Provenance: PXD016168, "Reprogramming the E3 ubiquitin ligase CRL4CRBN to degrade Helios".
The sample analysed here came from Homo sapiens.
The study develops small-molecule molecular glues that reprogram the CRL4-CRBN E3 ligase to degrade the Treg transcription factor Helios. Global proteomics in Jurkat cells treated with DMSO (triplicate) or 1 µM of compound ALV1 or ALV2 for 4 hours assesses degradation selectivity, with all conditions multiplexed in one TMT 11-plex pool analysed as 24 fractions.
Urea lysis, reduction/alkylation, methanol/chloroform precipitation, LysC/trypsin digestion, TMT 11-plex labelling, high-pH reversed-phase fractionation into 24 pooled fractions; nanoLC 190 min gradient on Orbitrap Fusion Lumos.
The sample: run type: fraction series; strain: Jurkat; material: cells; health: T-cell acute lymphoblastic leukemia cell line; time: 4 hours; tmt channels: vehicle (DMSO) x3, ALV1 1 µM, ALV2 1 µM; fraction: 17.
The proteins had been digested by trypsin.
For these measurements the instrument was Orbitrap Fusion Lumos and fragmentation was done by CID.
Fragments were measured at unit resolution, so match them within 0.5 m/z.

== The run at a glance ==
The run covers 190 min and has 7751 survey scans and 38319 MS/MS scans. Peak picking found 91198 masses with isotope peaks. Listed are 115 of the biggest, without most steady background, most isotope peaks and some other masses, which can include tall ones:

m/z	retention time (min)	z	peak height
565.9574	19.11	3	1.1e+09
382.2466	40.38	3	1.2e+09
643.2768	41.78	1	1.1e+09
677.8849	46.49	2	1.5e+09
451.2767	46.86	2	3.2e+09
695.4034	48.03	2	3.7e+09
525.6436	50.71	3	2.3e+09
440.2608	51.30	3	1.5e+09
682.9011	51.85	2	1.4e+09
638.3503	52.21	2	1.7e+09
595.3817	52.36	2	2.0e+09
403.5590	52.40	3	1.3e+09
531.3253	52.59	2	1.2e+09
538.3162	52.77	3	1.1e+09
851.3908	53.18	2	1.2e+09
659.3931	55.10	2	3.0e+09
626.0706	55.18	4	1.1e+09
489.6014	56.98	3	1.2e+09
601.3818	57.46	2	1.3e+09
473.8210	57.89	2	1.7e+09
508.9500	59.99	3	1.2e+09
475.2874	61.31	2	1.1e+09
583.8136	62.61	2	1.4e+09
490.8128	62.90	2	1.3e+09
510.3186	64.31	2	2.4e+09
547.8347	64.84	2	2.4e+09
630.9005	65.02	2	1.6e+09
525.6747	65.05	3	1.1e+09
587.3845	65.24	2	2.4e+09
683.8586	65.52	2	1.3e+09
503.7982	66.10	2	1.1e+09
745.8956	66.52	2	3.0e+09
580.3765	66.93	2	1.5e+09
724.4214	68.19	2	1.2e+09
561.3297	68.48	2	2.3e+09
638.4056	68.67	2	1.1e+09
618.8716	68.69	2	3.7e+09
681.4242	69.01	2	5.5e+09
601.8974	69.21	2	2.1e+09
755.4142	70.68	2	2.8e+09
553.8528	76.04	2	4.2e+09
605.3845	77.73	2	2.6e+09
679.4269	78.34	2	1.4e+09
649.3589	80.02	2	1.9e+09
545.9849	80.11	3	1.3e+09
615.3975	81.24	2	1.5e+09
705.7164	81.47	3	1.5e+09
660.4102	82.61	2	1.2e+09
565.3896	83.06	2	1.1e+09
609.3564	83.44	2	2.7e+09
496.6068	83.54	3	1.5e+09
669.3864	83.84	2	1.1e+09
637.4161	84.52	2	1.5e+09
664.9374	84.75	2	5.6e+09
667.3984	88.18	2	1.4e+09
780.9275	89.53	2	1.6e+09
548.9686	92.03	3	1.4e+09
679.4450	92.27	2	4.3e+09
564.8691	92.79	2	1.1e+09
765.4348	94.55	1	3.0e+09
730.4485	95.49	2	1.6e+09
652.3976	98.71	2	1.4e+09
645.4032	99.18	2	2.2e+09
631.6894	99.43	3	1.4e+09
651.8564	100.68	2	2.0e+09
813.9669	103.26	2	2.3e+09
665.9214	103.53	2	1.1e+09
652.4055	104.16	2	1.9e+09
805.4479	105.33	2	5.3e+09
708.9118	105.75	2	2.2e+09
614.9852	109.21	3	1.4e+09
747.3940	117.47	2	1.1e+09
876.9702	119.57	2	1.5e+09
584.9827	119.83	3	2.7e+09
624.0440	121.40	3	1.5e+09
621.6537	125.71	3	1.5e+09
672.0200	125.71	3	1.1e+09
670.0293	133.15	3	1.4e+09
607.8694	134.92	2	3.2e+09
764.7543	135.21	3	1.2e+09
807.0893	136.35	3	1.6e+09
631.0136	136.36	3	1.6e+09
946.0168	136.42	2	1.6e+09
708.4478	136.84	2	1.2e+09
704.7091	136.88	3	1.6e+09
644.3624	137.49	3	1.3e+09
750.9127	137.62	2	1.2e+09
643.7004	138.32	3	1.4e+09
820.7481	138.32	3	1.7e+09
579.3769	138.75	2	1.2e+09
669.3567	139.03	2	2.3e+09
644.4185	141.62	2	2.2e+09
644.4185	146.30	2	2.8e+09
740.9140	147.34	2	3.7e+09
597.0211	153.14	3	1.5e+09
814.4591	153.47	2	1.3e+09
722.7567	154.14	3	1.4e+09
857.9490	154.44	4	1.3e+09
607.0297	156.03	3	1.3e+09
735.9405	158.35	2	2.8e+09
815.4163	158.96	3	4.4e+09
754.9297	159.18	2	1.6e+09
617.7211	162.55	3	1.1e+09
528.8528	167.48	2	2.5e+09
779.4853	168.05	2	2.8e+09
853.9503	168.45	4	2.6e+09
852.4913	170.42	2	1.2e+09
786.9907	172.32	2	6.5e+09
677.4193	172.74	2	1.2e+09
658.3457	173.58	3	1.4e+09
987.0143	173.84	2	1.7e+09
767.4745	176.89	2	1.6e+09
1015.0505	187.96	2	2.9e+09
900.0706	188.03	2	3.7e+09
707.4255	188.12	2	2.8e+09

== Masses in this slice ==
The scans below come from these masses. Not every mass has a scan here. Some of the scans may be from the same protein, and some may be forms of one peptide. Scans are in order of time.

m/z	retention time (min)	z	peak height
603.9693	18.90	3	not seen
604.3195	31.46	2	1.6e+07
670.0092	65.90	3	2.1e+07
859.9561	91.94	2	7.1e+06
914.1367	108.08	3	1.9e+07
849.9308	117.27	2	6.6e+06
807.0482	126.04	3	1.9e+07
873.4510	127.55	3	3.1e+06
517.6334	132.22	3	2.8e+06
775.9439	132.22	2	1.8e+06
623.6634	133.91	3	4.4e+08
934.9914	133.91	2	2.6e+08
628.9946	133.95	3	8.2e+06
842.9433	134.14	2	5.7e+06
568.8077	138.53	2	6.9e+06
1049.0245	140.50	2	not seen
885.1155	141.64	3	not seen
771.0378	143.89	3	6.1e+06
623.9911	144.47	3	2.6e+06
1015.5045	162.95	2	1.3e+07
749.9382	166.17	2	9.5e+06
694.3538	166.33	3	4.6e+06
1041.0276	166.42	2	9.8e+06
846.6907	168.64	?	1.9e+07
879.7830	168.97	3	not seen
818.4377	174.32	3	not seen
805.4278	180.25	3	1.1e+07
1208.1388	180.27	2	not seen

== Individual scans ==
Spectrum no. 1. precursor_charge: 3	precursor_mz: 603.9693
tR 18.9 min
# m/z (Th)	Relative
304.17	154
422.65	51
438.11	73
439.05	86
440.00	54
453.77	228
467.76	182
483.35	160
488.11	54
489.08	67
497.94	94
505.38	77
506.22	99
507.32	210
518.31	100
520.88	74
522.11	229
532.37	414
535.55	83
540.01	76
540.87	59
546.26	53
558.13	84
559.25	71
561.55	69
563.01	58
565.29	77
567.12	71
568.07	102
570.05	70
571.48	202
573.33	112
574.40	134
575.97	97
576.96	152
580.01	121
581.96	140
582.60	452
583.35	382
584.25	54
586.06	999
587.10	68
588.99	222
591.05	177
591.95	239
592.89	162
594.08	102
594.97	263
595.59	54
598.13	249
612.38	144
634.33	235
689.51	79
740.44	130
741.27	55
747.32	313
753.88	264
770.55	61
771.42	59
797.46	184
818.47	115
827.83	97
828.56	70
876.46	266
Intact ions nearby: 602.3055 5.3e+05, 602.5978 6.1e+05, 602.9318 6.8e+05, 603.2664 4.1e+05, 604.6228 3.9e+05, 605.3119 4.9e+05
Peak labels:
| m/z | ion |
|---|---|
| 304.17 | y2 +ER |
| 634.33 | y5 +SNE |
| 747.32 | y6 +L |
| 876.46 | y7 +E |
| 439.05 | y7(2+) |
| 507.32 | y8(2+) +H |
| 483.35 | b3 +[TMT6plex]-AVT[Dehydrated] |
| 612.38 | b4 +E |
| 740.44 | b5 +Q |
| 797.46 | b6 +G |
| 467.76 | b7(2+) +H |
| 532.37 | b8(2+) +E |
| 588.99 | b9(2+) +L |
| 689.51 | b11(2+) +SN |
| 753.88 | b12(2+) +E |
| 818.47 | b13(2+) +E |
| 580.01 | b9-H2O(2+) |
| 598.13 | prec-H2O(3+) |
| 741.27 | b5 isotope |
Proposed peptide: [TMT6plex]-AVT[Dehydrated]EQGHELSNEER (more likely than not, 80%); else [TMT6plex]-AVTE[Dehydrated]QGHELSNEER (less likely, 5%)
Protein: 14-3-3 protein beta/alpha (YWHAB, P31946)

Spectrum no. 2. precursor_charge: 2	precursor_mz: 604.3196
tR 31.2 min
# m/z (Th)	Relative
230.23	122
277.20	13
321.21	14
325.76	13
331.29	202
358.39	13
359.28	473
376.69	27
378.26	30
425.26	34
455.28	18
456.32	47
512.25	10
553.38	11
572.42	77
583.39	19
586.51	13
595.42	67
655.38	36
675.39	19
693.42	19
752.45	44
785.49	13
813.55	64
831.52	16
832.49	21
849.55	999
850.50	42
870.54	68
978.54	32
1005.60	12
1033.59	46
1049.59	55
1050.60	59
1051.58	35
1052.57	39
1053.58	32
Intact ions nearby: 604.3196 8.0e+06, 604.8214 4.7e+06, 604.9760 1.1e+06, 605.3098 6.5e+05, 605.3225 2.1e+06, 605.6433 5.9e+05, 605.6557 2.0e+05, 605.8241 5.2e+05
Peak labels:
| m/z | ion |
|---|---|
| 655.38 | y5 |
| 752.45 | y6 +P |
| 376.69 | y6(2+) |
| 849.55 | y7 +P |
| 425.26 | y7(2+) |
| 359.28 | b1 +[TMT6plex]-E |
| 456.32 | b2 +P |
| 553.38 | b3 +P |
| 813.55 | b5 +PY |
| 870.54 | b6 +G |
| 1033.59 | b7 +Y |
| 378.26 | y3-NH3 |
| 832.49 | y7-NH3 |
| 331.29 | a1 |
| 595.42 | prec-H2O(2+) |
| 850.50 | y7 isotope |
Proposed peptide: [TMT6plex]-EPPPYGYR (almost certain, 99%)
Protein: SNW domain-containing protein 1 (SNW1, Q13573)

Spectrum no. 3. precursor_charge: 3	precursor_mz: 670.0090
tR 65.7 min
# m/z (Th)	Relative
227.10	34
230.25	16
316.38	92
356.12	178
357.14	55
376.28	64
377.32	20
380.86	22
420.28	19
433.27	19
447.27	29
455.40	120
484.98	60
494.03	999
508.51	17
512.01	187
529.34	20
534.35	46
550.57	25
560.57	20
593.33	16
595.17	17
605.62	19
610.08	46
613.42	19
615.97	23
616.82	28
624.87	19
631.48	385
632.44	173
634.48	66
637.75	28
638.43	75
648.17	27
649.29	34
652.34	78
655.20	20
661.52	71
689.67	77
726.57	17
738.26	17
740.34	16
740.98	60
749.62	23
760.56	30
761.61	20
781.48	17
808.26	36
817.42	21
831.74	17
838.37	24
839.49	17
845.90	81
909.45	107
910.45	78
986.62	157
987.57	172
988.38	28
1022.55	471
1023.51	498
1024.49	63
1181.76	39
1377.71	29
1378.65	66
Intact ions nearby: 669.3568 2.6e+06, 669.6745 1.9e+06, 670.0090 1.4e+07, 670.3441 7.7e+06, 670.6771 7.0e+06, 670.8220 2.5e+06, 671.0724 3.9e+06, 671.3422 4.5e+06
Peak labels:
| m/z | ion |
|---|---|
| 376.28 | y1 +K[TMT6plex] |
| 447.27 | y2 +A |
| 534.35 | y3 +S |
| 631.48 | y4 +P |
| 316.38 | y4(2+) |
| 760.56 | y5 +E |
| 380.86 | y5(2+) |
| 986.62 | y7 +PE |
| 494.03 | y7(2+) |
| 550.57 | y8(2+) +L |
| 652.34 | b4 |
| 838.37 | b6 +AD |
| 909.45 | b7 +A |
| 455.40 | b7(2+) |
| 1022.55 | b8 +L |
| 512.01 | b8(2+) |
| 1377.71 | b11 +PEE |
| 484.98 | y7-H2O(2+) |
| 615.97 | b10-H2O(2+) |
| 632.44 | y4 isotope |
| 910.45 | b7 isotope |
Proposed peptide: [TMT6plex]-M[Oxidation]MGSADALPEEPSAK[TMT6plex] (highly likely, 85%); else [TMT6plex]-MM[Oxidation]GSADALPEEPSAK[TMT6plex] (less likely, 15%)
Protein: Ubiquitin carboxyl-terminal hydrolase 14 (USP14, P54578)

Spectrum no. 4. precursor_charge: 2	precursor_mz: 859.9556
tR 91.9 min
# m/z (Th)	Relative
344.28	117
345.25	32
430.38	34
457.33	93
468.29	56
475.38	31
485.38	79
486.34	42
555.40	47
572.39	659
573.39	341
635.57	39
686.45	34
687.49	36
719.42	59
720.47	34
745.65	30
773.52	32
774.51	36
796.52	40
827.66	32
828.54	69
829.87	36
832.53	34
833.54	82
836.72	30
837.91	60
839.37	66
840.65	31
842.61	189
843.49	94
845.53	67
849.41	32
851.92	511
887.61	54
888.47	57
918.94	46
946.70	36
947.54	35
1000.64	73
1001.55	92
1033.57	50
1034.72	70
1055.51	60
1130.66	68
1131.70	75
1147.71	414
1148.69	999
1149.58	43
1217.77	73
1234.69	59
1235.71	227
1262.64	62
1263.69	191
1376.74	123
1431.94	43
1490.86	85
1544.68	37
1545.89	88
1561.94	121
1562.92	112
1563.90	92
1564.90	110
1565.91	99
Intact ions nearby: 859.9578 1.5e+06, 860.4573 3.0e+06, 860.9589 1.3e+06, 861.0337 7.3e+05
Peak labels:
| m/z | ion |
|---|---|
| 485.38 | y4 |
| 572.39 | y5 +S |
| 719.42 | y6 +F |
| 832.53 | y7 +L |
| 946.70 | y8 +N |
| 1033.57 | y9 +S |
| 1148.69 | y10 +N[Deamidated] |
| 1262.64 | y11 +N |
| 344.28 | b1 +[TMT6plex]-N |
| 457.33 | b2 +L |
| 686.45 | b4 +NN[Deamidated] |
| 773.52 | b5 +S |
| 887.61 | b6 +N |
| 1000.64 | b7 +L |
| 1147.71 | b8 +F |
| 1234.69 | b9 +S |
| 468.29 | y4-NH3 |
| 555.40 | y5-NH3 |
| 1131.70 | y10-NH3 |
| 1217.77 | b9-NH3 |
| 851.92 | prec-NH3(2+) |
| 720.47 | y6 isotope |
| 1149.58 | y10 isotope |
Proposed peptide: [TMT6plex]-NLNN[Deamidated]SNLFSPVNR (more likely than not, 80%); else [TMT6plex]-NLN[Deamidated]NSNLFSPVNR (less likely, 15%)
Protein: Nuclear pore complex protein Nup98-Nup96 (NUP98, P52948)

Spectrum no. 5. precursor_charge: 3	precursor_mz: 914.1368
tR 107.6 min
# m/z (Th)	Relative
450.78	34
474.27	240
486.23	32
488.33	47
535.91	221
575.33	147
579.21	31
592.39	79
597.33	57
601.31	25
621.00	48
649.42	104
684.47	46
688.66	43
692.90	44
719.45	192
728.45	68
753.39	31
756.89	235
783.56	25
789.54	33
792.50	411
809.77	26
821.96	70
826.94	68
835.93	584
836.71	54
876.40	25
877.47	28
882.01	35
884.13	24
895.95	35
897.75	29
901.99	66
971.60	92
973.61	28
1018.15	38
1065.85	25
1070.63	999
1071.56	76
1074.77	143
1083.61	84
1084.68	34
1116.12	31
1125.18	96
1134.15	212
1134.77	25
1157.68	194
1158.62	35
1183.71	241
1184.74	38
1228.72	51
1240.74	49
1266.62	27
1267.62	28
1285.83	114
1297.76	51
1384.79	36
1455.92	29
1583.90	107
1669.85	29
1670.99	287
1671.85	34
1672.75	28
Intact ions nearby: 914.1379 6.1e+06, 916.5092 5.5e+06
Peak labels:
| m/z | ion |
|---|---|
| 474.27 | y4 |
| 575.33 | y5 +T |
| 789.54 | y7 +TL |
| 973.61 | y9 +PS |
| 1157.68 | y11 +SP |
| 1228.72 | y12 +A |
| 1285.83 | y13 +G |
| 971.60 | b9 |
| 1183.71 | b11 +VI |
| 1240.74 | b12 +G |
| 1297.76 | b13 +G |
| 649.42 | b13(2+) |
| 1384.79 | b14 +S |
| 692.90 | b14(2+) |
| 1455.92 | b15 +A |
| 728.45 | b15(2+) |
| 756.89 | b16(2+) +G |
| 1583.90 | b17 +A |
| 792.50 | b17(2+) |
| 1083.61 | b23(2+) |
| 1134.15 | b24(2+) +T |
| 1267.62 | y13-H2O |
| 719.45 | b15-H2O(2+) |
| 783.56 | b17-H2O(2+) |
| 1018.15 | b22-H2O(2+) |
| 1074.77 | b23-H2O(2+) |
| 1125.18 | b24-H2O(2+) |
| 535.91 | y10(2+) or b10(2+) |
| 835.93 | y18(2+) or b18(2+) |
| 1070.63 | y10 or b10 |
| 1670.99 | y18 or b18 |
| 1158.62 | y11 isotope |
| 1184.74 | b11 isotope |
Proposed peptide: [TMT6plex]-EIGGGEAGAVIGGSAGASPPSTLTPDSR (almost certain, 99%)
Protein: Induced myeloid leukemia cell differentiation protein Mcl-1 (MCL1, Q07820)

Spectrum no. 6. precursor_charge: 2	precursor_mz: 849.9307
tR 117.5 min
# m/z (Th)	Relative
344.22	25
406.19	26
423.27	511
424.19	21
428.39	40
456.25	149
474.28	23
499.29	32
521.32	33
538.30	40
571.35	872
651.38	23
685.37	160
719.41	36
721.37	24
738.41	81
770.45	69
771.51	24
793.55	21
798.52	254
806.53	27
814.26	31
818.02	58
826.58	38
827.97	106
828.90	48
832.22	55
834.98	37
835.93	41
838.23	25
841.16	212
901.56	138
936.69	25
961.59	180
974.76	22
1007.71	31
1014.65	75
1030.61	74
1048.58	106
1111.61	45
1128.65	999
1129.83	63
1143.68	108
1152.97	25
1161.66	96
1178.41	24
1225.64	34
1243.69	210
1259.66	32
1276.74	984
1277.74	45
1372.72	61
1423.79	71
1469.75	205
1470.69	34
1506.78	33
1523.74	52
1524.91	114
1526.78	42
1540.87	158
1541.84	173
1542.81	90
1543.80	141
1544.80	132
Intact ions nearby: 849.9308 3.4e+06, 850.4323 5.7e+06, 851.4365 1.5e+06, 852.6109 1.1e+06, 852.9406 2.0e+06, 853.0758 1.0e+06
Peak labels:
| m/z | ion |
|---|---|
| 423.27 | y3 +FTR |
| 538.30 | y4 +D |
| 651.38 | y5 +I |
| 738.41 | y6 +S |
| 901.56 | y7 +Y |
| 1014.65 | y8 +I |
| 1128.65 | y9 +N |
| 1243.69 | y10 +D |
| 1372.72 | y11 +E |
| 456.25 | b2 +[TMT6plex]-PE |
| 571.35 | b3 +D |
| 685.37 | b4 +N |
| 798.52 | b5 +I |
| 961.59 | b6 +Y |
| 1048.58 | b7 +S |
| 1161.66 | b8 +I |
| 1276.74 | b9 +D |
| 1423.79 | b10 +F |
| 1524.91 | b11 +T |
| 406.19 | y3-NH3 |
| 521.32 | y4-NH3 |
| 721.37 | y6-NH3 |
| 1111.61 | y9-NH3 |
| 1225.64 | y10-H2O |
| 1030.61 | b7-H2O |
| 1143.68 | b8-H2O |
| 1259.66 | b9-NH3 |
| 1506.78 | b11-H2O |
| 428.39 | a2 |
| 770.45 | a5 |
| 841.16 | prec-H2O(2+) |
| 424.19 | y3 isotope |
| 1129.83 | y9 isotope |
| 1277.74 | b9 isotope |
Proposed peptide: [TMT6plex]-PEDNIYSIDFTR (almost certain, 99%)
Protein: Protein unc-119 homolog B (UNC119B, A6NIH7)

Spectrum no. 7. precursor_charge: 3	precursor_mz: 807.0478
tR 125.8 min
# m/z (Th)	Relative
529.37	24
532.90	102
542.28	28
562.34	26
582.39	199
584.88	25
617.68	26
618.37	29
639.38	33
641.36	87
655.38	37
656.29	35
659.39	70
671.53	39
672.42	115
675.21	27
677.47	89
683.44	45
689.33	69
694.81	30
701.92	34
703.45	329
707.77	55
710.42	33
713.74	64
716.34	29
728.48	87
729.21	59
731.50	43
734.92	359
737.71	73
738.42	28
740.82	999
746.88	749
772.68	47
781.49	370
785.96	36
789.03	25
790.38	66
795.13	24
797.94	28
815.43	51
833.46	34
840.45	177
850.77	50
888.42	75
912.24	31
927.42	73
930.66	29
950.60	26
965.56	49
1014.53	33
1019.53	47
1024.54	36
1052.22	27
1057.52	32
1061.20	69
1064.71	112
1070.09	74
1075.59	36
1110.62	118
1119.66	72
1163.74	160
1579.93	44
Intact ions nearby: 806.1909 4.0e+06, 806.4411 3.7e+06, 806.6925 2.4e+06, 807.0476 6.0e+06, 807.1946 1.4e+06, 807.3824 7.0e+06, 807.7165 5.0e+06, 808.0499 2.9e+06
Peak labels:
| m/z | ion |
|---|---|
| 542.28 | y4 |
| 840.45 | y7 +PSN |
| 927.42 | y8 +S |
| 1014.53 | y9 +S |
| 965.56 | b6 |
| 1064.71 | b7 +V |
| 532.90 | b7(2+) |
| 1163.74 | b8 +V |
| 582.39 | b8(2+) |
| 703.45 | b10(2+) +NQ |
| 746.88 | b11(2+) +S |
| 1579.93 | b12 +S |
| 1019.53 | b16(2+) |
| 1070.09 | b17(2+) +T |
| 1119.66 | b18(2+) +V |
| 781.49 | b12-H2O(2+) |
| 1110.62 | b18-H2O(2+) |
Proposed peptide: [TMT6plex]-QLSYDEVVNQSSPSNC[Carbamidomethyl]TVY (highly likely, 90%)
Protein: Cytotoxic granule associated RNA binding protein TIA1 (TIA1, P31483)

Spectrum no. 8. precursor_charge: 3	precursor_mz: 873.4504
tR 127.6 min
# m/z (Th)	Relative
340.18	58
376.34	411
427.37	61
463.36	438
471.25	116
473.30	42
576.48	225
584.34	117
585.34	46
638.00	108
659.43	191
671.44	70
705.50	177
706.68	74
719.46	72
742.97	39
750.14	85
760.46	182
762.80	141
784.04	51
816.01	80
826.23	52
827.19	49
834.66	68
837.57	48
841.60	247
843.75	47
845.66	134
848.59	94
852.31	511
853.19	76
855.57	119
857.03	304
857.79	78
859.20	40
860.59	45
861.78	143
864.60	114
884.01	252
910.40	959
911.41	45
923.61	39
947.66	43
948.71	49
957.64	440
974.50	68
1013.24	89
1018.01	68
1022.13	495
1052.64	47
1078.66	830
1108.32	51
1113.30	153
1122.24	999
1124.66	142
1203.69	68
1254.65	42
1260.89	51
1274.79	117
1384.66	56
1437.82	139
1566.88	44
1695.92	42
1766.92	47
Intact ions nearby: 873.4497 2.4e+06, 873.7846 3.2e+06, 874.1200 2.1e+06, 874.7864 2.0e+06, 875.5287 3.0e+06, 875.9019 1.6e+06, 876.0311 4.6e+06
Peak labels:
| m/z | ion |
|---|---|
| 376.34 | y1 +K[TMT6plex] |
| 463.36 | y2 +S |
| 576.48 | y3 +I |
| 705.50 | y4 +E |
| 923.61 | y6 +AF |
| 1052.64 | y7 +E |
| 659.43 | b4 |
| 860.59 | b6 +SN |
| 947.66 | b7 +S |
| 1203.69 | b9 +QQ |
| 1274.79 | b10 +A |
| 638.00 | b10(2+) |
| 1437.82 | b11 +Y |
| 719.46 | b11(2+) |
| 1566.88 | b12 +Q[Deamidated] |
| 784.04 | b12(2+) |
| 1695.92 | b13 +E |
| 848.59 | b13(2+) |
| 1766.92 | b14 +A |
| 884.01 | b14(2+) |
| 957.64 | b15(2+) +F |
| 1022.13 | b16(2+) +E |
| 1078.66 | b17(2+) +I |
| 1122.24 | b18(2+) +S |
| 834.66 | y5-H2O |
| 948.71 | b15-H2O(2+) |
| 1013.24 | b16-H2O(2+) |
| 1113.30 | b18-H2O(2+) |
| 706.68 | y4 isotope |
Proposed peptide: [TMT6plex]-QTTVSNSQQAYQ[Deamidated]EAFEISK[TMT6plex] (highly likely, 95%)
Protein: 14-3-3 protein beta/alpha (YWHAB, P31946)

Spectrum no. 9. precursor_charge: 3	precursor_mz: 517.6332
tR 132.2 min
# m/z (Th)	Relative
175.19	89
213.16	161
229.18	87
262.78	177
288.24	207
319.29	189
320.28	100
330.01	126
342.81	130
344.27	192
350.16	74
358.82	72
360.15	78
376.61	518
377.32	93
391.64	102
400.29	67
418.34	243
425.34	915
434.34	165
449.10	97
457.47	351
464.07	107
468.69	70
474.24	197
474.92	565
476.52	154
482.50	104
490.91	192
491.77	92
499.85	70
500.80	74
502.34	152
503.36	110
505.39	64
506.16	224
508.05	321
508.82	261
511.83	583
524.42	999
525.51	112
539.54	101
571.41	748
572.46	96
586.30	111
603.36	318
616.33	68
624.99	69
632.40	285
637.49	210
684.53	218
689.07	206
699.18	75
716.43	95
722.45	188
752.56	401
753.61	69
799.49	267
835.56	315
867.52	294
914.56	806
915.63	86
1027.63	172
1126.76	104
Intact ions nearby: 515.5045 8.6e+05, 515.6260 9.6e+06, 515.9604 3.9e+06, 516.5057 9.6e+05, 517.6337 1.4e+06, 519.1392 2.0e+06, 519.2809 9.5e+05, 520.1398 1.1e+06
Peak labels:
| m/z | ion |
|---|---|
| 175.19 | y1 +R |
| 288.24 | y2 +I |
| 425.34 | y3 +H |
| 524.42 | y4 +V |
| 262.78 | y4(2+) |
| 637.49 | y5 +I |
| 319.29 | y5(2+) |
| 752.56 | y6 +D |
| 376.61 | y6(2+) |
| 867.52 | y7 +D |
| 434.34 | y7(2+) |
| 490.91 | y8(2+) +L |
| 344.27 | b1 +[TMT6plex]-N |
| 571.41 | b3 +LN |
| 684.53 | b4 +L |
| 799.49 | b5 +D |
| 400.29 | b5(2+) |
| 914.56 | b6 +D |
| 1027.63 | b7 +I |
| 1126.76 | b8 +V |
| 632.40 | b9(2+) +H |
| 689.07 | b10(2+) +I |
| 505.39 | b7-H2O(2+) |
| 213.16 | y3(2+) or y5(3+) |
| 457.47 | b2 or b6(2+) |
| 511.83 | prec-H2O(3+) |
| 525.51 | y4 isotope |
| 572.46 | b3 isotope |
| 753.61 | y6 isotope |
| 915.63 | b6 isotope |
Proposed peptide: [TMT6plex]-NLNLDDIVHIR (almost certain, 99%)
Protein: Nuclear pore complex protein Nup98-Nup96 (NUP98, P52948)

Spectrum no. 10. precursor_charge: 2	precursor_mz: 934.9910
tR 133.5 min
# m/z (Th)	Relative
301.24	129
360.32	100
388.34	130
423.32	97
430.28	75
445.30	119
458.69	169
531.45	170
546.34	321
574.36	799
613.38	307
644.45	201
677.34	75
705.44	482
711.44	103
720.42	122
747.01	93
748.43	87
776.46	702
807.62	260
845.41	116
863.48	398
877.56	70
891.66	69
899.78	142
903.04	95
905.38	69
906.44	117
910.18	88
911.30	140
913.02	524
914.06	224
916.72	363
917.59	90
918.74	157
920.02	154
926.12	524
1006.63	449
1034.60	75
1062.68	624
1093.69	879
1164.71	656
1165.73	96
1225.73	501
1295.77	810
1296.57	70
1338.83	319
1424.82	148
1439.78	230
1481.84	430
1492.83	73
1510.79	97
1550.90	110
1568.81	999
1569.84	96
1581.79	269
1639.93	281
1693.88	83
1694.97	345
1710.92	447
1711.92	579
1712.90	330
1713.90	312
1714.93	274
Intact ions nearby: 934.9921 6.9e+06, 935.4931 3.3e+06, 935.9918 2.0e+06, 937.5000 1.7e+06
Peak labels:
| m/z | ion |
|---|---|
| 430.28 | y4 |
| 531.45 | y5 +T |
| 644.45 | y6 +I |
| 807.62 | y7 +Y |
| 1006.63 | y9 +AQ |
| 1093.69 | y10 +S |
| 1164.71 | y11 +A |
| 1295.77 | y12 +M |
| 1424.82 | y13 +E |
| 1481.84 | y14 +G |
| 1568.81 | y15 +S |
| 301.24 | b1 +[TMT6plex]-A |
| 388.34 | b2 +S |
| 445.30 | b3 +G |
| 574.36 | b4 +E |
| 705.44 | b5 +M |
| 776.46 | b6 +A |
| 863.48 | b7 +S |
| 1062.68 | b9 +AQ |
| 1225.73 | b10 +Y |
| 1338.83 | b11 +I |
| 1439.78 | b12 +T |
| 1510.79 | b13 +A |
| 1581.79 | b14 +A |
| 1694.97 | b15 +L |
| 1550.90 | y15-H2O |
| 845.41 | b7-H2O |
| 1492.83 | b13-H2O |
| 360.32 | a2 |
| 546.34 | a4 |
| 677.34 | a5 |
| 748.43 | a6 |
| 1034.60 | a9 |
| 926.12 | prec-H2O(2+) |
| 1165.73 | y11 isotope |
| 1296.57 | y12 isotope |
| 1569.84 | y15 isotope |
Proposed peptide: [TMT6plex]-ASGEMASAQYITAALR (almost certain, 99%)
Protein: Ubiquitin carboxyl-terminal hydrolase 14 (USP14, P54578)

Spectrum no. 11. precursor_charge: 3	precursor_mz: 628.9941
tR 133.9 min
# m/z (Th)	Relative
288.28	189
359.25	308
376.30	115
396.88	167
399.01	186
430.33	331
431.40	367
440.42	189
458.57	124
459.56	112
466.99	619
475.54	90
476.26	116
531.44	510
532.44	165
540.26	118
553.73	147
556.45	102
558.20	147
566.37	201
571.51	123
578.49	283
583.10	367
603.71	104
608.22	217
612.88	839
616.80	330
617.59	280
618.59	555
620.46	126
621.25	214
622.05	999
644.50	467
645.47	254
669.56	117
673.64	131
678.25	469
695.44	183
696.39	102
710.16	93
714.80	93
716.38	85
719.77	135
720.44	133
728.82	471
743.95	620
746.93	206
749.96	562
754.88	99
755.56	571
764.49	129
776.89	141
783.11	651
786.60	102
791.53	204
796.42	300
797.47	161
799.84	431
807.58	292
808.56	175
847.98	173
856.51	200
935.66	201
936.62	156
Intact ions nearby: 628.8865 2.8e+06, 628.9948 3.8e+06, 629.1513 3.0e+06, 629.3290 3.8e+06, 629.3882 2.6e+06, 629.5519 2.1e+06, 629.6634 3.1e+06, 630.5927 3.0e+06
Compared with scan 10, the neutral mass is about 15.99 Da heavier. Shared peaks include scan 10's y4, y5, y6 and y7.
Peak labels:
| m/z | ion |
|---|---|
| 288.28 | y2 +LR |
| 359.25 | y3 +A |
| 430.33 | y4 +A |
| 531.44 | y5 +T |
| 644.50 | y6 +I |
| 807.58 | y7 +Y |
| 935.66 | y8 +Q |
| 583.10 | y11(2+) +ASA |
| 678.25 | b11(2+) |
| 728.82 | b12(2+) +T |
| 799.84 | b14(2+) +AA |
| 466.99 | b8-H2O(2+) |
| 532.44 | y5 isotope |
| 645.47 | y6 isotope |
| 808.56 | y7 isotope |
Proposed peptide: [TMT6plex]-ASGEM[Oxidation]ASAQYITAALR (highly likely, 90%)
Protein: Ubiquitin carboxyl-terminal hydrolase 14 (USP14, P54578)

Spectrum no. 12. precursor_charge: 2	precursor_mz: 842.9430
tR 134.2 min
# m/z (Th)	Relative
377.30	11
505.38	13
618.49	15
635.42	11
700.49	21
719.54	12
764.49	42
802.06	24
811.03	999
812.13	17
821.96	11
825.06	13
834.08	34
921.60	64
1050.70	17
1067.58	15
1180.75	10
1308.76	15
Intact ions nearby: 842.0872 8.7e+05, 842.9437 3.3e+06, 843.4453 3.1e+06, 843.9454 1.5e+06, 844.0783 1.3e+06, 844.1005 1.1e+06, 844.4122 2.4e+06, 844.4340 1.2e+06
Peak labels:
| m/z | ion |
|---|---|
| 635.42 | y5 |
| 764.49 | y6 +E |
| 377.30 | b1 +[TMT6plex]-F |
| 505.38 | b2 +Q |
| 719.54 | b4 +LT |
| 921.60 | b6 +SD |
| 834.08 | prec-H2O(2+) |
Proposed peptide: [TMT6plex]-FQLTSDEM[Oxidation]SLLR (highly likely, 90%)
Protein: Conserved oligomeric Golgi complex subunit 6 (COG6, Q9Y2V7)

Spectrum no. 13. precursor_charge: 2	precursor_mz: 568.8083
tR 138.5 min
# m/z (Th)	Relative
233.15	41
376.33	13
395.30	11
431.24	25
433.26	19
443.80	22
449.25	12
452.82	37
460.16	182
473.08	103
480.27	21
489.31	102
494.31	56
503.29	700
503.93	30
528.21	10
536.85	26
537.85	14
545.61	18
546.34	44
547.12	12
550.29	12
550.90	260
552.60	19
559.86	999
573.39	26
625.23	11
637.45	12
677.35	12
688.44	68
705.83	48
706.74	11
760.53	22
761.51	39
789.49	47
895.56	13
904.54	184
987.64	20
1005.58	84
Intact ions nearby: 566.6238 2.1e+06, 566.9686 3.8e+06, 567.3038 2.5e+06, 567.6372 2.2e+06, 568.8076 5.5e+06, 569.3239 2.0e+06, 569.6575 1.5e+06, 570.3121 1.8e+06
Peak labels:
| m/z | ion |
|---|---|
| 233.15 | y2 +TL |
| 460.16 | b2 +[TMT6plex]-VM |
| 573.39 | b3 +I |
| 688.44 | b4 +D |
| 789.49 | b5 +T |
| 904.54 | b6 +D |
| 1005.58 | b7 +T |
| 431.24 | y4-H2O |
| 546.34 | y5-H2O |
| 761.51 | a5 |
| 559.86 | prec-H2O(2+) |
Proposed peptide: [TMT6plex]-VMIDTDTL (almost certain, 99%)
Protein: Isoform 3 of Protein Jade-1 (JADE1, Q6IE81-3)

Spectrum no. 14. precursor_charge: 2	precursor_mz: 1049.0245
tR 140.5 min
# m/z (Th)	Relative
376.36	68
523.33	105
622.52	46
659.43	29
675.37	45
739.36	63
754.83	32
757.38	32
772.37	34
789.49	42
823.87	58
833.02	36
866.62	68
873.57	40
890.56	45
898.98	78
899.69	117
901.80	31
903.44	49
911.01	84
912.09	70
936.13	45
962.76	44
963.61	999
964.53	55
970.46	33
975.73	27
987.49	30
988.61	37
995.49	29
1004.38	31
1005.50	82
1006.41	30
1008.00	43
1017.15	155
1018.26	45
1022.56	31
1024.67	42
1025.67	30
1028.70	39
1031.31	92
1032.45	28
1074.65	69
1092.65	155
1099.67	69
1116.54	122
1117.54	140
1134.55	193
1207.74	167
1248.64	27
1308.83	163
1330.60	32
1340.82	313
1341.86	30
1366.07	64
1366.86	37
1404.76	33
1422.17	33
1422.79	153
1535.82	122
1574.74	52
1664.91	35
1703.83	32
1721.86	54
Peak labels:
| m/z | ion |
|---|---|
| 376.36 | y1 +K[TMT6plex] |
| 523.33 | y2 +F |
| 622.52 | y3 +V |
| 866.62 | y5 +PM[Oxidation] |
| 963.61 | y6 +P |
| 1092.65 | y7 +E |
| 1207.74 | y8 +D |
| 1308.83 | y9 +T |
| 1422.79 | y10 +N |
| 1535.82 | y11 +L |
| 1664.91 | y12 +E |
| 833.02 | y12(2+) |
| 911.01 | y14(2+) +GV |
| 975.73 | y15(2+) +E |
| 675.37 | b6 |
| 789.49 | b7 +N |
| 890.56 | b8 +T |
| 1005.50 | b9 +D |
| 1134.55 | b10 +E |
| 1574.74 | b14 |
| 1721.86 | b15 +F |
| 1074.65 | y7-H2O |
| 1404.76 | y10-H2O |
| 772.37 | b7-NH3 |
| 987.49 | b9-H2O |
| 988.61 | b9-NH3 |
| 1116.54 | b10-H2O |
| 1117.54 | b10-NH3 |
| 1703.83 | b15-H2O |
| 964.53 | y6 isotope |
| 1006.41 | b9 isotope |
Proposed peptide: FEGVELNTDEPPM[Oxidation]VFK[TMT6plex] (almost certain, 99%)
Protein: Ubiquitin carboxyl-terminal hydrolase 14 (USP14, P54578)

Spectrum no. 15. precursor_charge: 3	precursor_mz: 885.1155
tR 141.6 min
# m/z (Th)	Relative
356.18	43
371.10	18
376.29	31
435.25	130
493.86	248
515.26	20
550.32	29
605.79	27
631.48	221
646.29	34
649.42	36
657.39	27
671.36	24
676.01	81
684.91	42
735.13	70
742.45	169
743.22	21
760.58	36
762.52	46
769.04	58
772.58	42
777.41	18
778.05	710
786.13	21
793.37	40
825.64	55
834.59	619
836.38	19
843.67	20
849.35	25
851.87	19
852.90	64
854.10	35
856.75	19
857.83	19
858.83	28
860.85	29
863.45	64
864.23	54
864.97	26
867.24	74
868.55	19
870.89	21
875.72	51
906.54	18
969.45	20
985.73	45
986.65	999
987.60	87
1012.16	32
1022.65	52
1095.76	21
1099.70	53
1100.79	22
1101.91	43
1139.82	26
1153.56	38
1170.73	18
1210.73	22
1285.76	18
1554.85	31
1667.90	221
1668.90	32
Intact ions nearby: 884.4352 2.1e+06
Compared with scan 3, this peptide measures about 645.32 Da heavier. Recurring here: that scan's y1, y4, y5, y7 and y7(2+). Moved by the same mass, divided by the ion's charge: scan 3's b7 to 1554.85 (b13 here), b7(2+) to 778.05 (b13(2+) here), b8 to 1667.90 (b14 here), b8(2+) to 834.59 (b14(2+) here).
Peak labels:
| m/z | ion |
|---|---|
| 376.29 | y1 +K[TMT6plex] |
| 631.48 | y4 +PSA |
| 760.58 | y5 +E |
| 986.65 | y7 +PE |
| 493.86 | y7(2+) |
| 1099.70 | y8 +L |
| 1170.73 | y9 +A |
| 1285.76 | y10 +D |
| 649.42 | b4 |
| 762.52 | b5 +L |
| 875.72 | b6 +L |
| 1022.65 | b7 +M[Oxidation] |
| 1153.56 | b8 +M |
| 1210.73 | b9 +G |
| 684.91 | b11(2+) +SA |
| 1554.85 | b13 +DA |
| 778.05 | b13(2+) |
| 1667.90 | b14 +L |
| 834.59 | b14(2+) |
| 1012.16 | b17(2+) +PEE |
| 1139.82 | b20(2+) +PSA |
| 676.01 | b11-H2O(2+) |
| 769.04 | b13-H2O(2+) |
| 825.64 | b14-H2O(2+) |
| 987.60 | y7 isotope |
| 1100.79 | y8 isotope |
| 1668.90 | b14 isotope |
Proposed peptide: [TMT6plex]-NGM[Oxidation]TLLM[Oxidation]MGSADALPEEPSAK[TMT6plex] (highly likely, 90%); else [TMT6plex]-NGM[Oxidation]TLLMM[Oxidation]GSADALPEEPSAK[TMT6plex] (less likely, 10%)
Protein: Ubiquitin carboxyl-terminal hydrolase 14 (USP14, P54578)

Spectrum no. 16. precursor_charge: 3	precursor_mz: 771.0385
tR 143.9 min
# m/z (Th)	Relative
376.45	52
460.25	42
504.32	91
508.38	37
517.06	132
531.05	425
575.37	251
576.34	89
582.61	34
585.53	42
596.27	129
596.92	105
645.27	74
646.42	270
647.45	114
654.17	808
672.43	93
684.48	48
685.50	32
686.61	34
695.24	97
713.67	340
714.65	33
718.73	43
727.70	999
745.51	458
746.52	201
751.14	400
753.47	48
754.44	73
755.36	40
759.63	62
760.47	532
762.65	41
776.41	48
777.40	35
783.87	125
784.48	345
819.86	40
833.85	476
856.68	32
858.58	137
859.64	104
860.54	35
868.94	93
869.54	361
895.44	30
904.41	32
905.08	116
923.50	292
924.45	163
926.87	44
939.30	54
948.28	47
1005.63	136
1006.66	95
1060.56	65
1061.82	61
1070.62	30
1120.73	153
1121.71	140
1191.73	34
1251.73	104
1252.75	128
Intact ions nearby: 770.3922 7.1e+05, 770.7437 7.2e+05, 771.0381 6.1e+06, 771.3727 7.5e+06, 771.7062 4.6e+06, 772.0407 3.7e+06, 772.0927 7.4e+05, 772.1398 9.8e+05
Peak labels: no assignments
Proposed peptide: not identified

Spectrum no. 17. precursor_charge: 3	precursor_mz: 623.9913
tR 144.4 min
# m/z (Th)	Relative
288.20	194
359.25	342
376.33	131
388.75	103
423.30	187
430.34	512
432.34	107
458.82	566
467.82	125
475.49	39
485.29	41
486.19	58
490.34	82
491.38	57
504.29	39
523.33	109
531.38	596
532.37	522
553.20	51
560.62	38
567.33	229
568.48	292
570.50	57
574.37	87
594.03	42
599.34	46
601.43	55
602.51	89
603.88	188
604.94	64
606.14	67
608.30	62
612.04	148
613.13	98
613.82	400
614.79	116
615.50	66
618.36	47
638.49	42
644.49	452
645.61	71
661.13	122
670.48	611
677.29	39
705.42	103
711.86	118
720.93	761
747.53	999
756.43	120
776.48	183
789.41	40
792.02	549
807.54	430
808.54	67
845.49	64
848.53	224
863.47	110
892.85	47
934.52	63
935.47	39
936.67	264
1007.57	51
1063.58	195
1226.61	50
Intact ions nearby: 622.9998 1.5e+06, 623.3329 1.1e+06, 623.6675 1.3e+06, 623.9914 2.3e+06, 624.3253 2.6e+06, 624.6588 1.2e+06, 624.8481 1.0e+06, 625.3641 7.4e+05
Against scan 10, this peptide measures about 0.98 Da heavier. The peaks in common include scan 10's b4, b5, b6, b7, y4, y5, y6 and y7.
Peak labels:
| m/z | ion |
|---|---|
| 288.20 | y2 +LR |
| 359.25 | y3 +A |
| 430.34 | y4 +A |
| 531.38 | y5 +T |
| 644.49 | y6 +I |
| 807.54 | y7 +Y |
| 936.67 | y8 +Q[Deamidated] |
| 1007.57 | y9 +A |
| 504.29 | y9(2+) |
| 574.37 | b4 |
| 705.42 | b5 +M |
| 776.48 | b6 +A |
| 388.75 | b6(2+) |
| 863.47 | b7 +S |
| 432.34 | b7(2+) |
| 934.52 | b8 +A |
| 467.82 | b8(2+) |
| 1063.58 | b9 +Q[Deamidated] |
| 1226.61 | b10 +Y |
| 613.82 | b10(2+) |
| 670.48 | b11(2+) +I |
| 720.93 | b12(2+) +T |
| 756.43 | b13(2+) +A |
| 792.02 | b14(2+) +A |
| 848.53 | b15(2+) +L |
| 845.49 | b7-H2O |
| 458.82 | b8-H2O(2+) |
| 523.33 | b9-H2O(2+) |
| 711.86 | b12-H2O(2+) |
| 747.53 | b13-H2O(2+) |
| 645.61 | y6 isotope |
| 808.54 | y7 isotope |
| 935.47 | b8 isotope |
Proposed peptide: [TMT6plex]-ASGEMASAQ[Deamidated]YITAALR (almost certain, 99%)
Protein: Ubiquitin carboxyl-terminal hydrolase 14 (USP14, P54578)

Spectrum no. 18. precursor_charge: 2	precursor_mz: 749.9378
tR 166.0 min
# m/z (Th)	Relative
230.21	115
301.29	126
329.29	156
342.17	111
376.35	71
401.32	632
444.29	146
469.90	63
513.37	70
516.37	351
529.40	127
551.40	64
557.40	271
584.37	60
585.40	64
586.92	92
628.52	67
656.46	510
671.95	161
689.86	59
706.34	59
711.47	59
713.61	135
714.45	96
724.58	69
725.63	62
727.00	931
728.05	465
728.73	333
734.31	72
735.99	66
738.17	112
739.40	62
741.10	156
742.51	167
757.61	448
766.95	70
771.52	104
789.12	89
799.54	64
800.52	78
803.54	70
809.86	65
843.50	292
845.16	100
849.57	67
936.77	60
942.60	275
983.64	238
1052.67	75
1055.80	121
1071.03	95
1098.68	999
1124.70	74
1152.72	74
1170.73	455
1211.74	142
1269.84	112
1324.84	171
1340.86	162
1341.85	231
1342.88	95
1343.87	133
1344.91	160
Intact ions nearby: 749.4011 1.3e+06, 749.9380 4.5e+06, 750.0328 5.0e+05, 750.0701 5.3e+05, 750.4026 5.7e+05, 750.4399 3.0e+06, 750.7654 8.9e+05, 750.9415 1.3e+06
Peak labels:
| m/z | ion |
|---|---|
| 401.32 | y3 +ILR |
| 516.37 | y4 +D |
| 742.51 | y6 +PE |
| 843.50 | y7 +T |
| 942.60 | y8 +V |
| 1055.80 | y9 +I |
| 1170.73 | y10 +S[Formyl] |
| 329.29 | b1 +[TMT6plex]-V |
| 444.29 | b2 +S[Formyl] |
| 557.40 | b3 +I |
| 656.46 | b4 +V |
| 757.61 | b5 +T |
| 983.64 | b7 +PE |
| 1098.68 | b8 +D |
| 1211.74 | b9 +I |
| 1324.84 | b10 +L |
| 724.58 | y6-H2O |
| 1152.72 | y10-H2O |
| 301.29 | a1 |
| 529.40 | a3 |
| 628.52 | a4 |
| 741.10 | prec-H2O(2+) |
Proposed peptide: [TMT6plex]-VS[Formyl]IVTPEDILR (highly likely, 90%)
Protein: Ubiquitin carboxyl-terminal hydrolase 14 (USP14, P54578)

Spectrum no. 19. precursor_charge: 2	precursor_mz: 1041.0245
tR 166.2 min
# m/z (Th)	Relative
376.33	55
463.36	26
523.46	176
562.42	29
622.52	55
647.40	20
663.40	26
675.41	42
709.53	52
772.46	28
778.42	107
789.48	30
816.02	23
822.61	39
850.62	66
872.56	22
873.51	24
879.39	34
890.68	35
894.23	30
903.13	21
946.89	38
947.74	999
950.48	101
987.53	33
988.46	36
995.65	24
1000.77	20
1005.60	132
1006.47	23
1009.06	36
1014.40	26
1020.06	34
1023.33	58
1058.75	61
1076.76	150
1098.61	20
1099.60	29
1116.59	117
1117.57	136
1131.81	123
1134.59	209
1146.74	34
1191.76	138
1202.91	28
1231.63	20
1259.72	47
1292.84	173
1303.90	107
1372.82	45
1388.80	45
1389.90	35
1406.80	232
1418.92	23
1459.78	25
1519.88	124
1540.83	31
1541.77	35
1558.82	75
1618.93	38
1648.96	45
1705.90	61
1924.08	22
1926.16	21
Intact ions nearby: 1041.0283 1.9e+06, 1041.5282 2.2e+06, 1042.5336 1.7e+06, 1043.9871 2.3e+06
Compared with scan 14, this peptide measures about 16.00 Da lighter. The peaks in common include scan 14's b6, b7, b8, b9, b10, y1, y2 and y3. Shifted by that mass: scan 14's b14 to 1558.82, b15 to 1705.90, y5 to 850.62, y6 to 947.74, y7 to 1076.76.
Peak labels:
| m/z | ion |
|---|---|
| 376.33 | y1 +K[TMT6plex] |
| 523.46 | y2 +F |
| 622.52 | y3 +V |
| 850.62 | y5 +PM |
| 947.74 | y6 +P |
| 1076.76 | y7 +E |
| 1191.76 | y8 +D |
| 1292.84 | y9 +T |
| 1406.80 | y10 +N |
| 1519.88 | y11 +L |
| 1648.96 | y12 +E |
| 903.13 | y14(2+) +GV |
| 562.42 | b5 |
| 675.41 | b6 +L |
| 789.48 | b7 +N |
| 890.68 | b8 +T |
| 1005.60 | b9 +D |
| 1134.59 | b10 +E |
| 1231.63 | b11 +P |
| 1459.78 | b13 +PM |
| 1558.82 | b14 +V |
| 1705.90 | b15 +F |
| 1058.75 | y7-H2O |
| 1388.80 | y10-H2O |
| 816.02 | y12-H2O(2+) |
| 772.46 | b7-NH3 |
| 872.56 | b8-H2O |
| 873.51 | b8-NH3 |
| 987.53 | b9-H2O |
| 988.46 | b9-NH3 |
| 1116.59 | b10-H2O |
| 1117.57 | b10-NH3 |
| 1540.83 | b14-H2O |
| 1541.77 | b14-NH3 |
| 647.40 | a6 |
| 1006.47 | b9 isotope |
| 1389.90 | y10-H2O isotope |
Proposed peptide: FEGVELNTDEPPMVFK[TMT6plex] (almost certain, 99%)
Protein: Ubiquitin carboxyl-terminal hydrolase 14 (USP14, P54578)

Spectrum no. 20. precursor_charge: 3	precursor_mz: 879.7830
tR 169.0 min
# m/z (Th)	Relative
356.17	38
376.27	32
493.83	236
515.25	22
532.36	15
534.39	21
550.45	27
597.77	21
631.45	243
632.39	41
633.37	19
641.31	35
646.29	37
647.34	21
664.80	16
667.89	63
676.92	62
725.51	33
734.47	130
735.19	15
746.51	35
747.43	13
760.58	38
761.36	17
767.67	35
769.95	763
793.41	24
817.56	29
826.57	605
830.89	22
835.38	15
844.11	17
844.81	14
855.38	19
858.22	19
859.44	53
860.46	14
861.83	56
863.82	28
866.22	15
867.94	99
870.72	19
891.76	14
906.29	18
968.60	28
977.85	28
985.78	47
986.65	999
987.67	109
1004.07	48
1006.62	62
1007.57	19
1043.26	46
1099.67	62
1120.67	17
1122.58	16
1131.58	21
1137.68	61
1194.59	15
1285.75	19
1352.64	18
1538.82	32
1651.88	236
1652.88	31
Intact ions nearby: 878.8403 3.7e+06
Against scan 15, the neutral mass is about 16.00 Da lighter. Shared peaks include that scan's y1, y4, y5, y7, y7(2+), y8 and y10. Shifted by that mass, divided by the ion's charge: that scan's b5 to 746.51, b6 to 859.44, b7 to 1006.62, b8 to 1137.68, b11(2+) to 676.92.
Peak labels:
| m/z | ion |
|---|---|
| 376.27 | y1 +K[TMT6plex] |
| 534.39 | y3 +SA |
| 631.45 | y4 +P |
| 760.58 | y5 +E |
| 986.65 | y7 +PE |
| 493.83 | y7(2+) |
| 1099.67 | y8 +L |
| 550.45 | y8(2+) |
| 1285.75 | y10 +DA |
| 532.36 | b3 +[TMT6plex]-NGM |
| 746.51 | b5 +TL |
| 859.44 | b6 +L |
| 1006.62 | b7 +M[Oxidation] |
| 1137.68 | b8 +M |
| 641.31 | b10(2+) +GS |
| 676.92 | b11(2+) +A |
| 734.47 | b12(2+) +D |
| 1538.82 | b13 +A |
| 769.95 | b13(2+) |
| 1651.88 | b14 +L |
| 826.57 | b14(2+) |
| 1004.07 | b17(2+) +PEE |
| 1131.58 | b20(2+) +PSA |
| 968.60 | y7-H2O |
| 515.25 | b3-NH3 |
| 667.89 | b11-H2O(2+) |
| 725.51 | b12-H2O(2+) |
| 817.56 | b14-H2O(2+) |
| 747.43 | b5 isotope |
| 860.46 | b6 isotope |
| 987.67 | y7 isotope |
| 1007.57 | b7 isotope |
| 1652.88 | b14 isotope |
Proposed peptide: [TMT6plex]-NGMTLLM[Oxidation]MGSADALPEEPSAK[TMT6plex] (highly likely, 90%); else [TMT6plex]-NGMTLLMM[Oxidation]GSADALPEEPSAK[TMT6plex] (less likely, 5%)
Protein: Ubiquitin carboxyl-terminal hydrolase 14 (USP14, P54578)

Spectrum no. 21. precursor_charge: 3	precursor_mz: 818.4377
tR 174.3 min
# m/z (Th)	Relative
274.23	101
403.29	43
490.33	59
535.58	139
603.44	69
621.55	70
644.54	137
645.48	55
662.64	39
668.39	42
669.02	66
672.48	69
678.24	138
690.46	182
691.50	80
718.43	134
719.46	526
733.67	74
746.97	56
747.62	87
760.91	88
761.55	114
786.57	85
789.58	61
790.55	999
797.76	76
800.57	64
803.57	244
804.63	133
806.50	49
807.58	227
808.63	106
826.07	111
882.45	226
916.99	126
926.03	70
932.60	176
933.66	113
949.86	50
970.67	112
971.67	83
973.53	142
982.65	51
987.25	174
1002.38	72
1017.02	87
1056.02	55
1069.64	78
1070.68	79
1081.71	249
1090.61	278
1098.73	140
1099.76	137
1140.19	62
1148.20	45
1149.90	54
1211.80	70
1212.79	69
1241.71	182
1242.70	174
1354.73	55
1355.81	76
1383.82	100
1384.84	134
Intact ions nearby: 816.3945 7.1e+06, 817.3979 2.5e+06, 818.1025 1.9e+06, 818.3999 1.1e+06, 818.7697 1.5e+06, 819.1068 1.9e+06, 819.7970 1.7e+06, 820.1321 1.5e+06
Peak labels: no assignments
Proposed peptide: unidentified

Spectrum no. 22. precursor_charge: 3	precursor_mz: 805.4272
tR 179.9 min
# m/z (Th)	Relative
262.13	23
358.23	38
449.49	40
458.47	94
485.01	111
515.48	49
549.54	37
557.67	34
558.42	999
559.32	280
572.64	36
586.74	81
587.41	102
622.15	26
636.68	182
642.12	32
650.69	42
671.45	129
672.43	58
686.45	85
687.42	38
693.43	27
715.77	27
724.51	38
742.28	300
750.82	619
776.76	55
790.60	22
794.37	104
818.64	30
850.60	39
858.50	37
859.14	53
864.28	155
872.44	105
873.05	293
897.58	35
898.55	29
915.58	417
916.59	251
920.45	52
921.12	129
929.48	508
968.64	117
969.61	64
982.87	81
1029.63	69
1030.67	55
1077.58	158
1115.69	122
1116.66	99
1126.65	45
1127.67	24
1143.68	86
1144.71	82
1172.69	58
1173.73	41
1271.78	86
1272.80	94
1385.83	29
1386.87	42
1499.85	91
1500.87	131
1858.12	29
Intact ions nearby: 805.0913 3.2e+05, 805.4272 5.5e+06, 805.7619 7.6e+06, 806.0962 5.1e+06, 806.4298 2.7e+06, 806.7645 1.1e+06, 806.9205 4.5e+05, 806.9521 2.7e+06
Peak labels:
| m/z | ion |
|---|---|
| 262.13 | y2 +SR |
| 558.42 | y5 +PQA |
| 671.45 | y6 +L |
| 818.64 | y7 +F |
| 915.58 | y8 +P |
| 458.47 | y8(2+) |
| 1029.63 | y9 +N |
| 515.48 | y9(2+) |
| 1143.68 | y10 +N |
| 572.64 | y10(2+) |
| 622.15 | y11(2+) +V |
| 650.69 | y12(2+) +G |
| 1858.12 | y17 |
| 686.45 | b4 |
| 968.64 | b7 +PNA |
| 485.01 | b7(2+) |
| 1115.69 | b8 +F |
| 1172.69 | b9 +G |
| 1271.78 | b10 +V |
| 636.68 | b10(2+) |
| 1385.83 | b11 +N |
| 693.43 | b11(2+) |
| 1499.85 | b12 +N |
| 750.82 | b12(2+) |
| 872.44 | b14(2+) +PF |
| 1126.65 | y10-NH3 |
| 1500.87 | y14-NH3 |
| 929.48 | y17(2+) or b15(2+) |
| 559.32 | y5 isotope |
| 672.43 | y6 isotope |
| 687.42 | b4 isotope |
| 916.59 | y8 isotope |
| 969.61 | b7 isotope |
| 1030.67 | y9 isotope |
| 1116.66 | b8 isotope |
| 1127.67 | y10-NH3 isotope |
| 1173.73 | b9 isotope |
Proposed peptide: [TMT6plex]-VVEEPNAFGVNNPFLPQASR (almost certain, 99%)
Protein: N-acetylglucosamine-1-phosphotransferase subunit gamma (GNPTG, Q9UJJ9)

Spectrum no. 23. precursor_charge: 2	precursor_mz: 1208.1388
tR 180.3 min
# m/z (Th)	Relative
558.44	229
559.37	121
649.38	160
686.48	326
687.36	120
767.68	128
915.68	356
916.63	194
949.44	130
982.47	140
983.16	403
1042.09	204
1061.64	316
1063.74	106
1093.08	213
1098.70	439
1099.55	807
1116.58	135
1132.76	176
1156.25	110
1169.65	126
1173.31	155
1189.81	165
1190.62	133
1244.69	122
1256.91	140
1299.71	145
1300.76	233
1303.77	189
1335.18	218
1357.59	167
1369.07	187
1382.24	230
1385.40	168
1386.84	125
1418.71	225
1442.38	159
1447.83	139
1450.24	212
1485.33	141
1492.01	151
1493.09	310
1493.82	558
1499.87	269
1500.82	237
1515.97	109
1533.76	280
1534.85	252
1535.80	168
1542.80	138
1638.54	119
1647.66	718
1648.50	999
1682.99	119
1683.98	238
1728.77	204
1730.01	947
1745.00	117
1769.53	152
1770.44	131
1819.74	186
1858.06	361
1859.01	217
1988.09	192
Peak labels:
| m/z | ion |
|---|---|
| 558.44 | y5 |
| 915.68 | y8 +PFL |
| 1299.71 | y12 |
| 1730.01 | y16 |
| 1859.01 | y17 +E |
| 1988.09 | y18 +E |
| 686.48 | b4 |
| 1116.58 | b8 |
| 1386.84 | b11 +GVN |
| 1745.00 | b14 +NPF |
| 1858.06 | b15 +L |
| 1499.87 | y14-H2O |
| 1098.70 | b8-H2O |
| 1099.55 | b8-NH3 |
| 687.36 | b4 isotope |
| 916.63 | y8 isotope |
Proposed peptide: [TMT6plex]-VVEEPN[Deamidated]AFGVNNPFLPQASR (less likely, 35%)
Protein: N-acetylglucosamine-1-phosphotransferase subunit gamma (GNPTG, Q9UJJ9), if the peptide is right

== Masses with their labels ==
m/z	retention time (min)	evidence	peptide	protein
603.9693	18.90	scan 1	[TMT6plex]-AVT[Dehydrated]EQGHELSNEER (site uncertain)	YWHAB
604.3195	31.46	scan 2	[TMT6plex]-EPPPYGYR	SNW1
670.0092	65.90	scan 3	[TMT6plex]-M[Oxidation]MGSADALPEEPSAK[TMT6plex] (site uncertain)	USP14
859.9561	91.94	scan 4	[TMT6plex]-NLNN[Deamidated]SNLFSPVNR (site uncertain)	NUP98
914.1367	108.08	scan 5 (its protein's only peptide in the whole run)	[TMT6plex]-EIGGGEAGAVIGGSAGASPPSTLTPDSR	MCL1 (rests on one peptide)
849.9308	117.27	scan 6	[TMT6plex]-PEDNIYSIDFTR	UNC119B
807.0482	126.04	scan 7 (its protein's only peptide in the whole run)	[TMT6plex]-QLSYDEVVNQSSPSNC[Carbamidomethyl]TVY	TIA1 (rests on one peptide)
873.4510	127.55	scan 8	[TMT6plex]-QTTVSNSQQAYQ[Deamidated]EAFEISK[TMT6plex]	YWHAB
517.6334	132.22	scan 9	[TMT6plex]-NLNLDDIVHIR	NUP98
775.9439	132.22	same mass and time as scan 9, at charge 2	[TMT6plex]-NLNLDDIVHIR	NUP98
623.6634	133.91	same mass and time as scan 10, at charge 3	[TMT6plex]-ASGEMASAQYITAALR	USP14
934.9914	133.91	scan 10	[TMT6plex]-ASGEMASAQYITAALR	USP14
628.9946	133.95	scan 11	[TMT6plex]-ASGEM[Oxidation]ASAQYITAALR	USP14
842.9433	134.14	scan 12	[TMT6plex]-FQLTSDEM[Oxidation]SLLR	COG6
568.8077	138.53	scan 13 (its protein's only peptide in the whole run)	[TMT6plex]-VMIDTDTL	JADE1 (rests on one peptide)
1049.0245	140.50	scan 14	FEGVELNTDEPPM[Oxidation]VFK[TMT6plex]	USP14
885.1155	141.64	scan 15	[TMT6plex]-NGM[Oxidation]TLLM[Oxidation]MGSADALPEEPSAK[TMT6plex] (site uncertain)	USP14
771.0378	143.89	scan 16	not assigned	-
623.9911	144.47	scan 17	[TMT6plex]-ASGEMASAQ[Deamidated]YITAALR	USP14
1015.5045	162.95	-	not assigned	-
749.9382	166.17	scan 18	[TMT6plex]-VS[Formyl]IVTPEDILR	USP14
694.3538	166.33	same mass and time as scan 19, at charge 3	FEGVELNTDEPPMVFK[TMT6plex]	USP14
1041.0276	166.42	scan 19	FEGVELNTDEPPMVFK[TMT6plex]	USP14
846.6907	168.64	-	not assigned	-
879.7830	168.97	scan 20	[TMT6plex]-NGMTLLM[Oxidation]MGSADALPEEPSAK[TMT6plex] (site uncertain)	USP14
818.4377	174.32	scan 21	not assigned	-
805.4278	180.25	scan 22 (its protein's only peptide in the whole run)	[TMT6plex]-VVEEPNAFGVNNPFLPQASR	GNPTG (rests on one peptide)
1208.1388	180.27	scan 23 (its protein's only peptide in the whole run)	[TMT6plex]-VVEEPN[Deamidated]AFGVNNPFLPQASR (only a guess)	GNPTG, if the peptide is right (rests on one peptide)

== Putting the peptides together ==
- Scans 1 and 8: 2 peptides of 14-3-3 protein beta/alpha (YWHAB, P31946). These scans cover residues 30-43 and 141-159 of its 246 residues.
- Scans 3, 10, 11, 14, 15, 17, 18, 19 and 20: 5 peptides of Ubiquitin carboxyl-terminal hydrolase 14 (USP14, P54578). These scans cover residues 15-30, 65-85, 142-157 and 455-465 of its 494 residues.
- Scans 4 and 9: 2 peptides of Nuclear pore complex protein Nup98-Nup96 (NUP98, P52948). These scans cover residues 604-616 and 785-795 of its 1817 residues.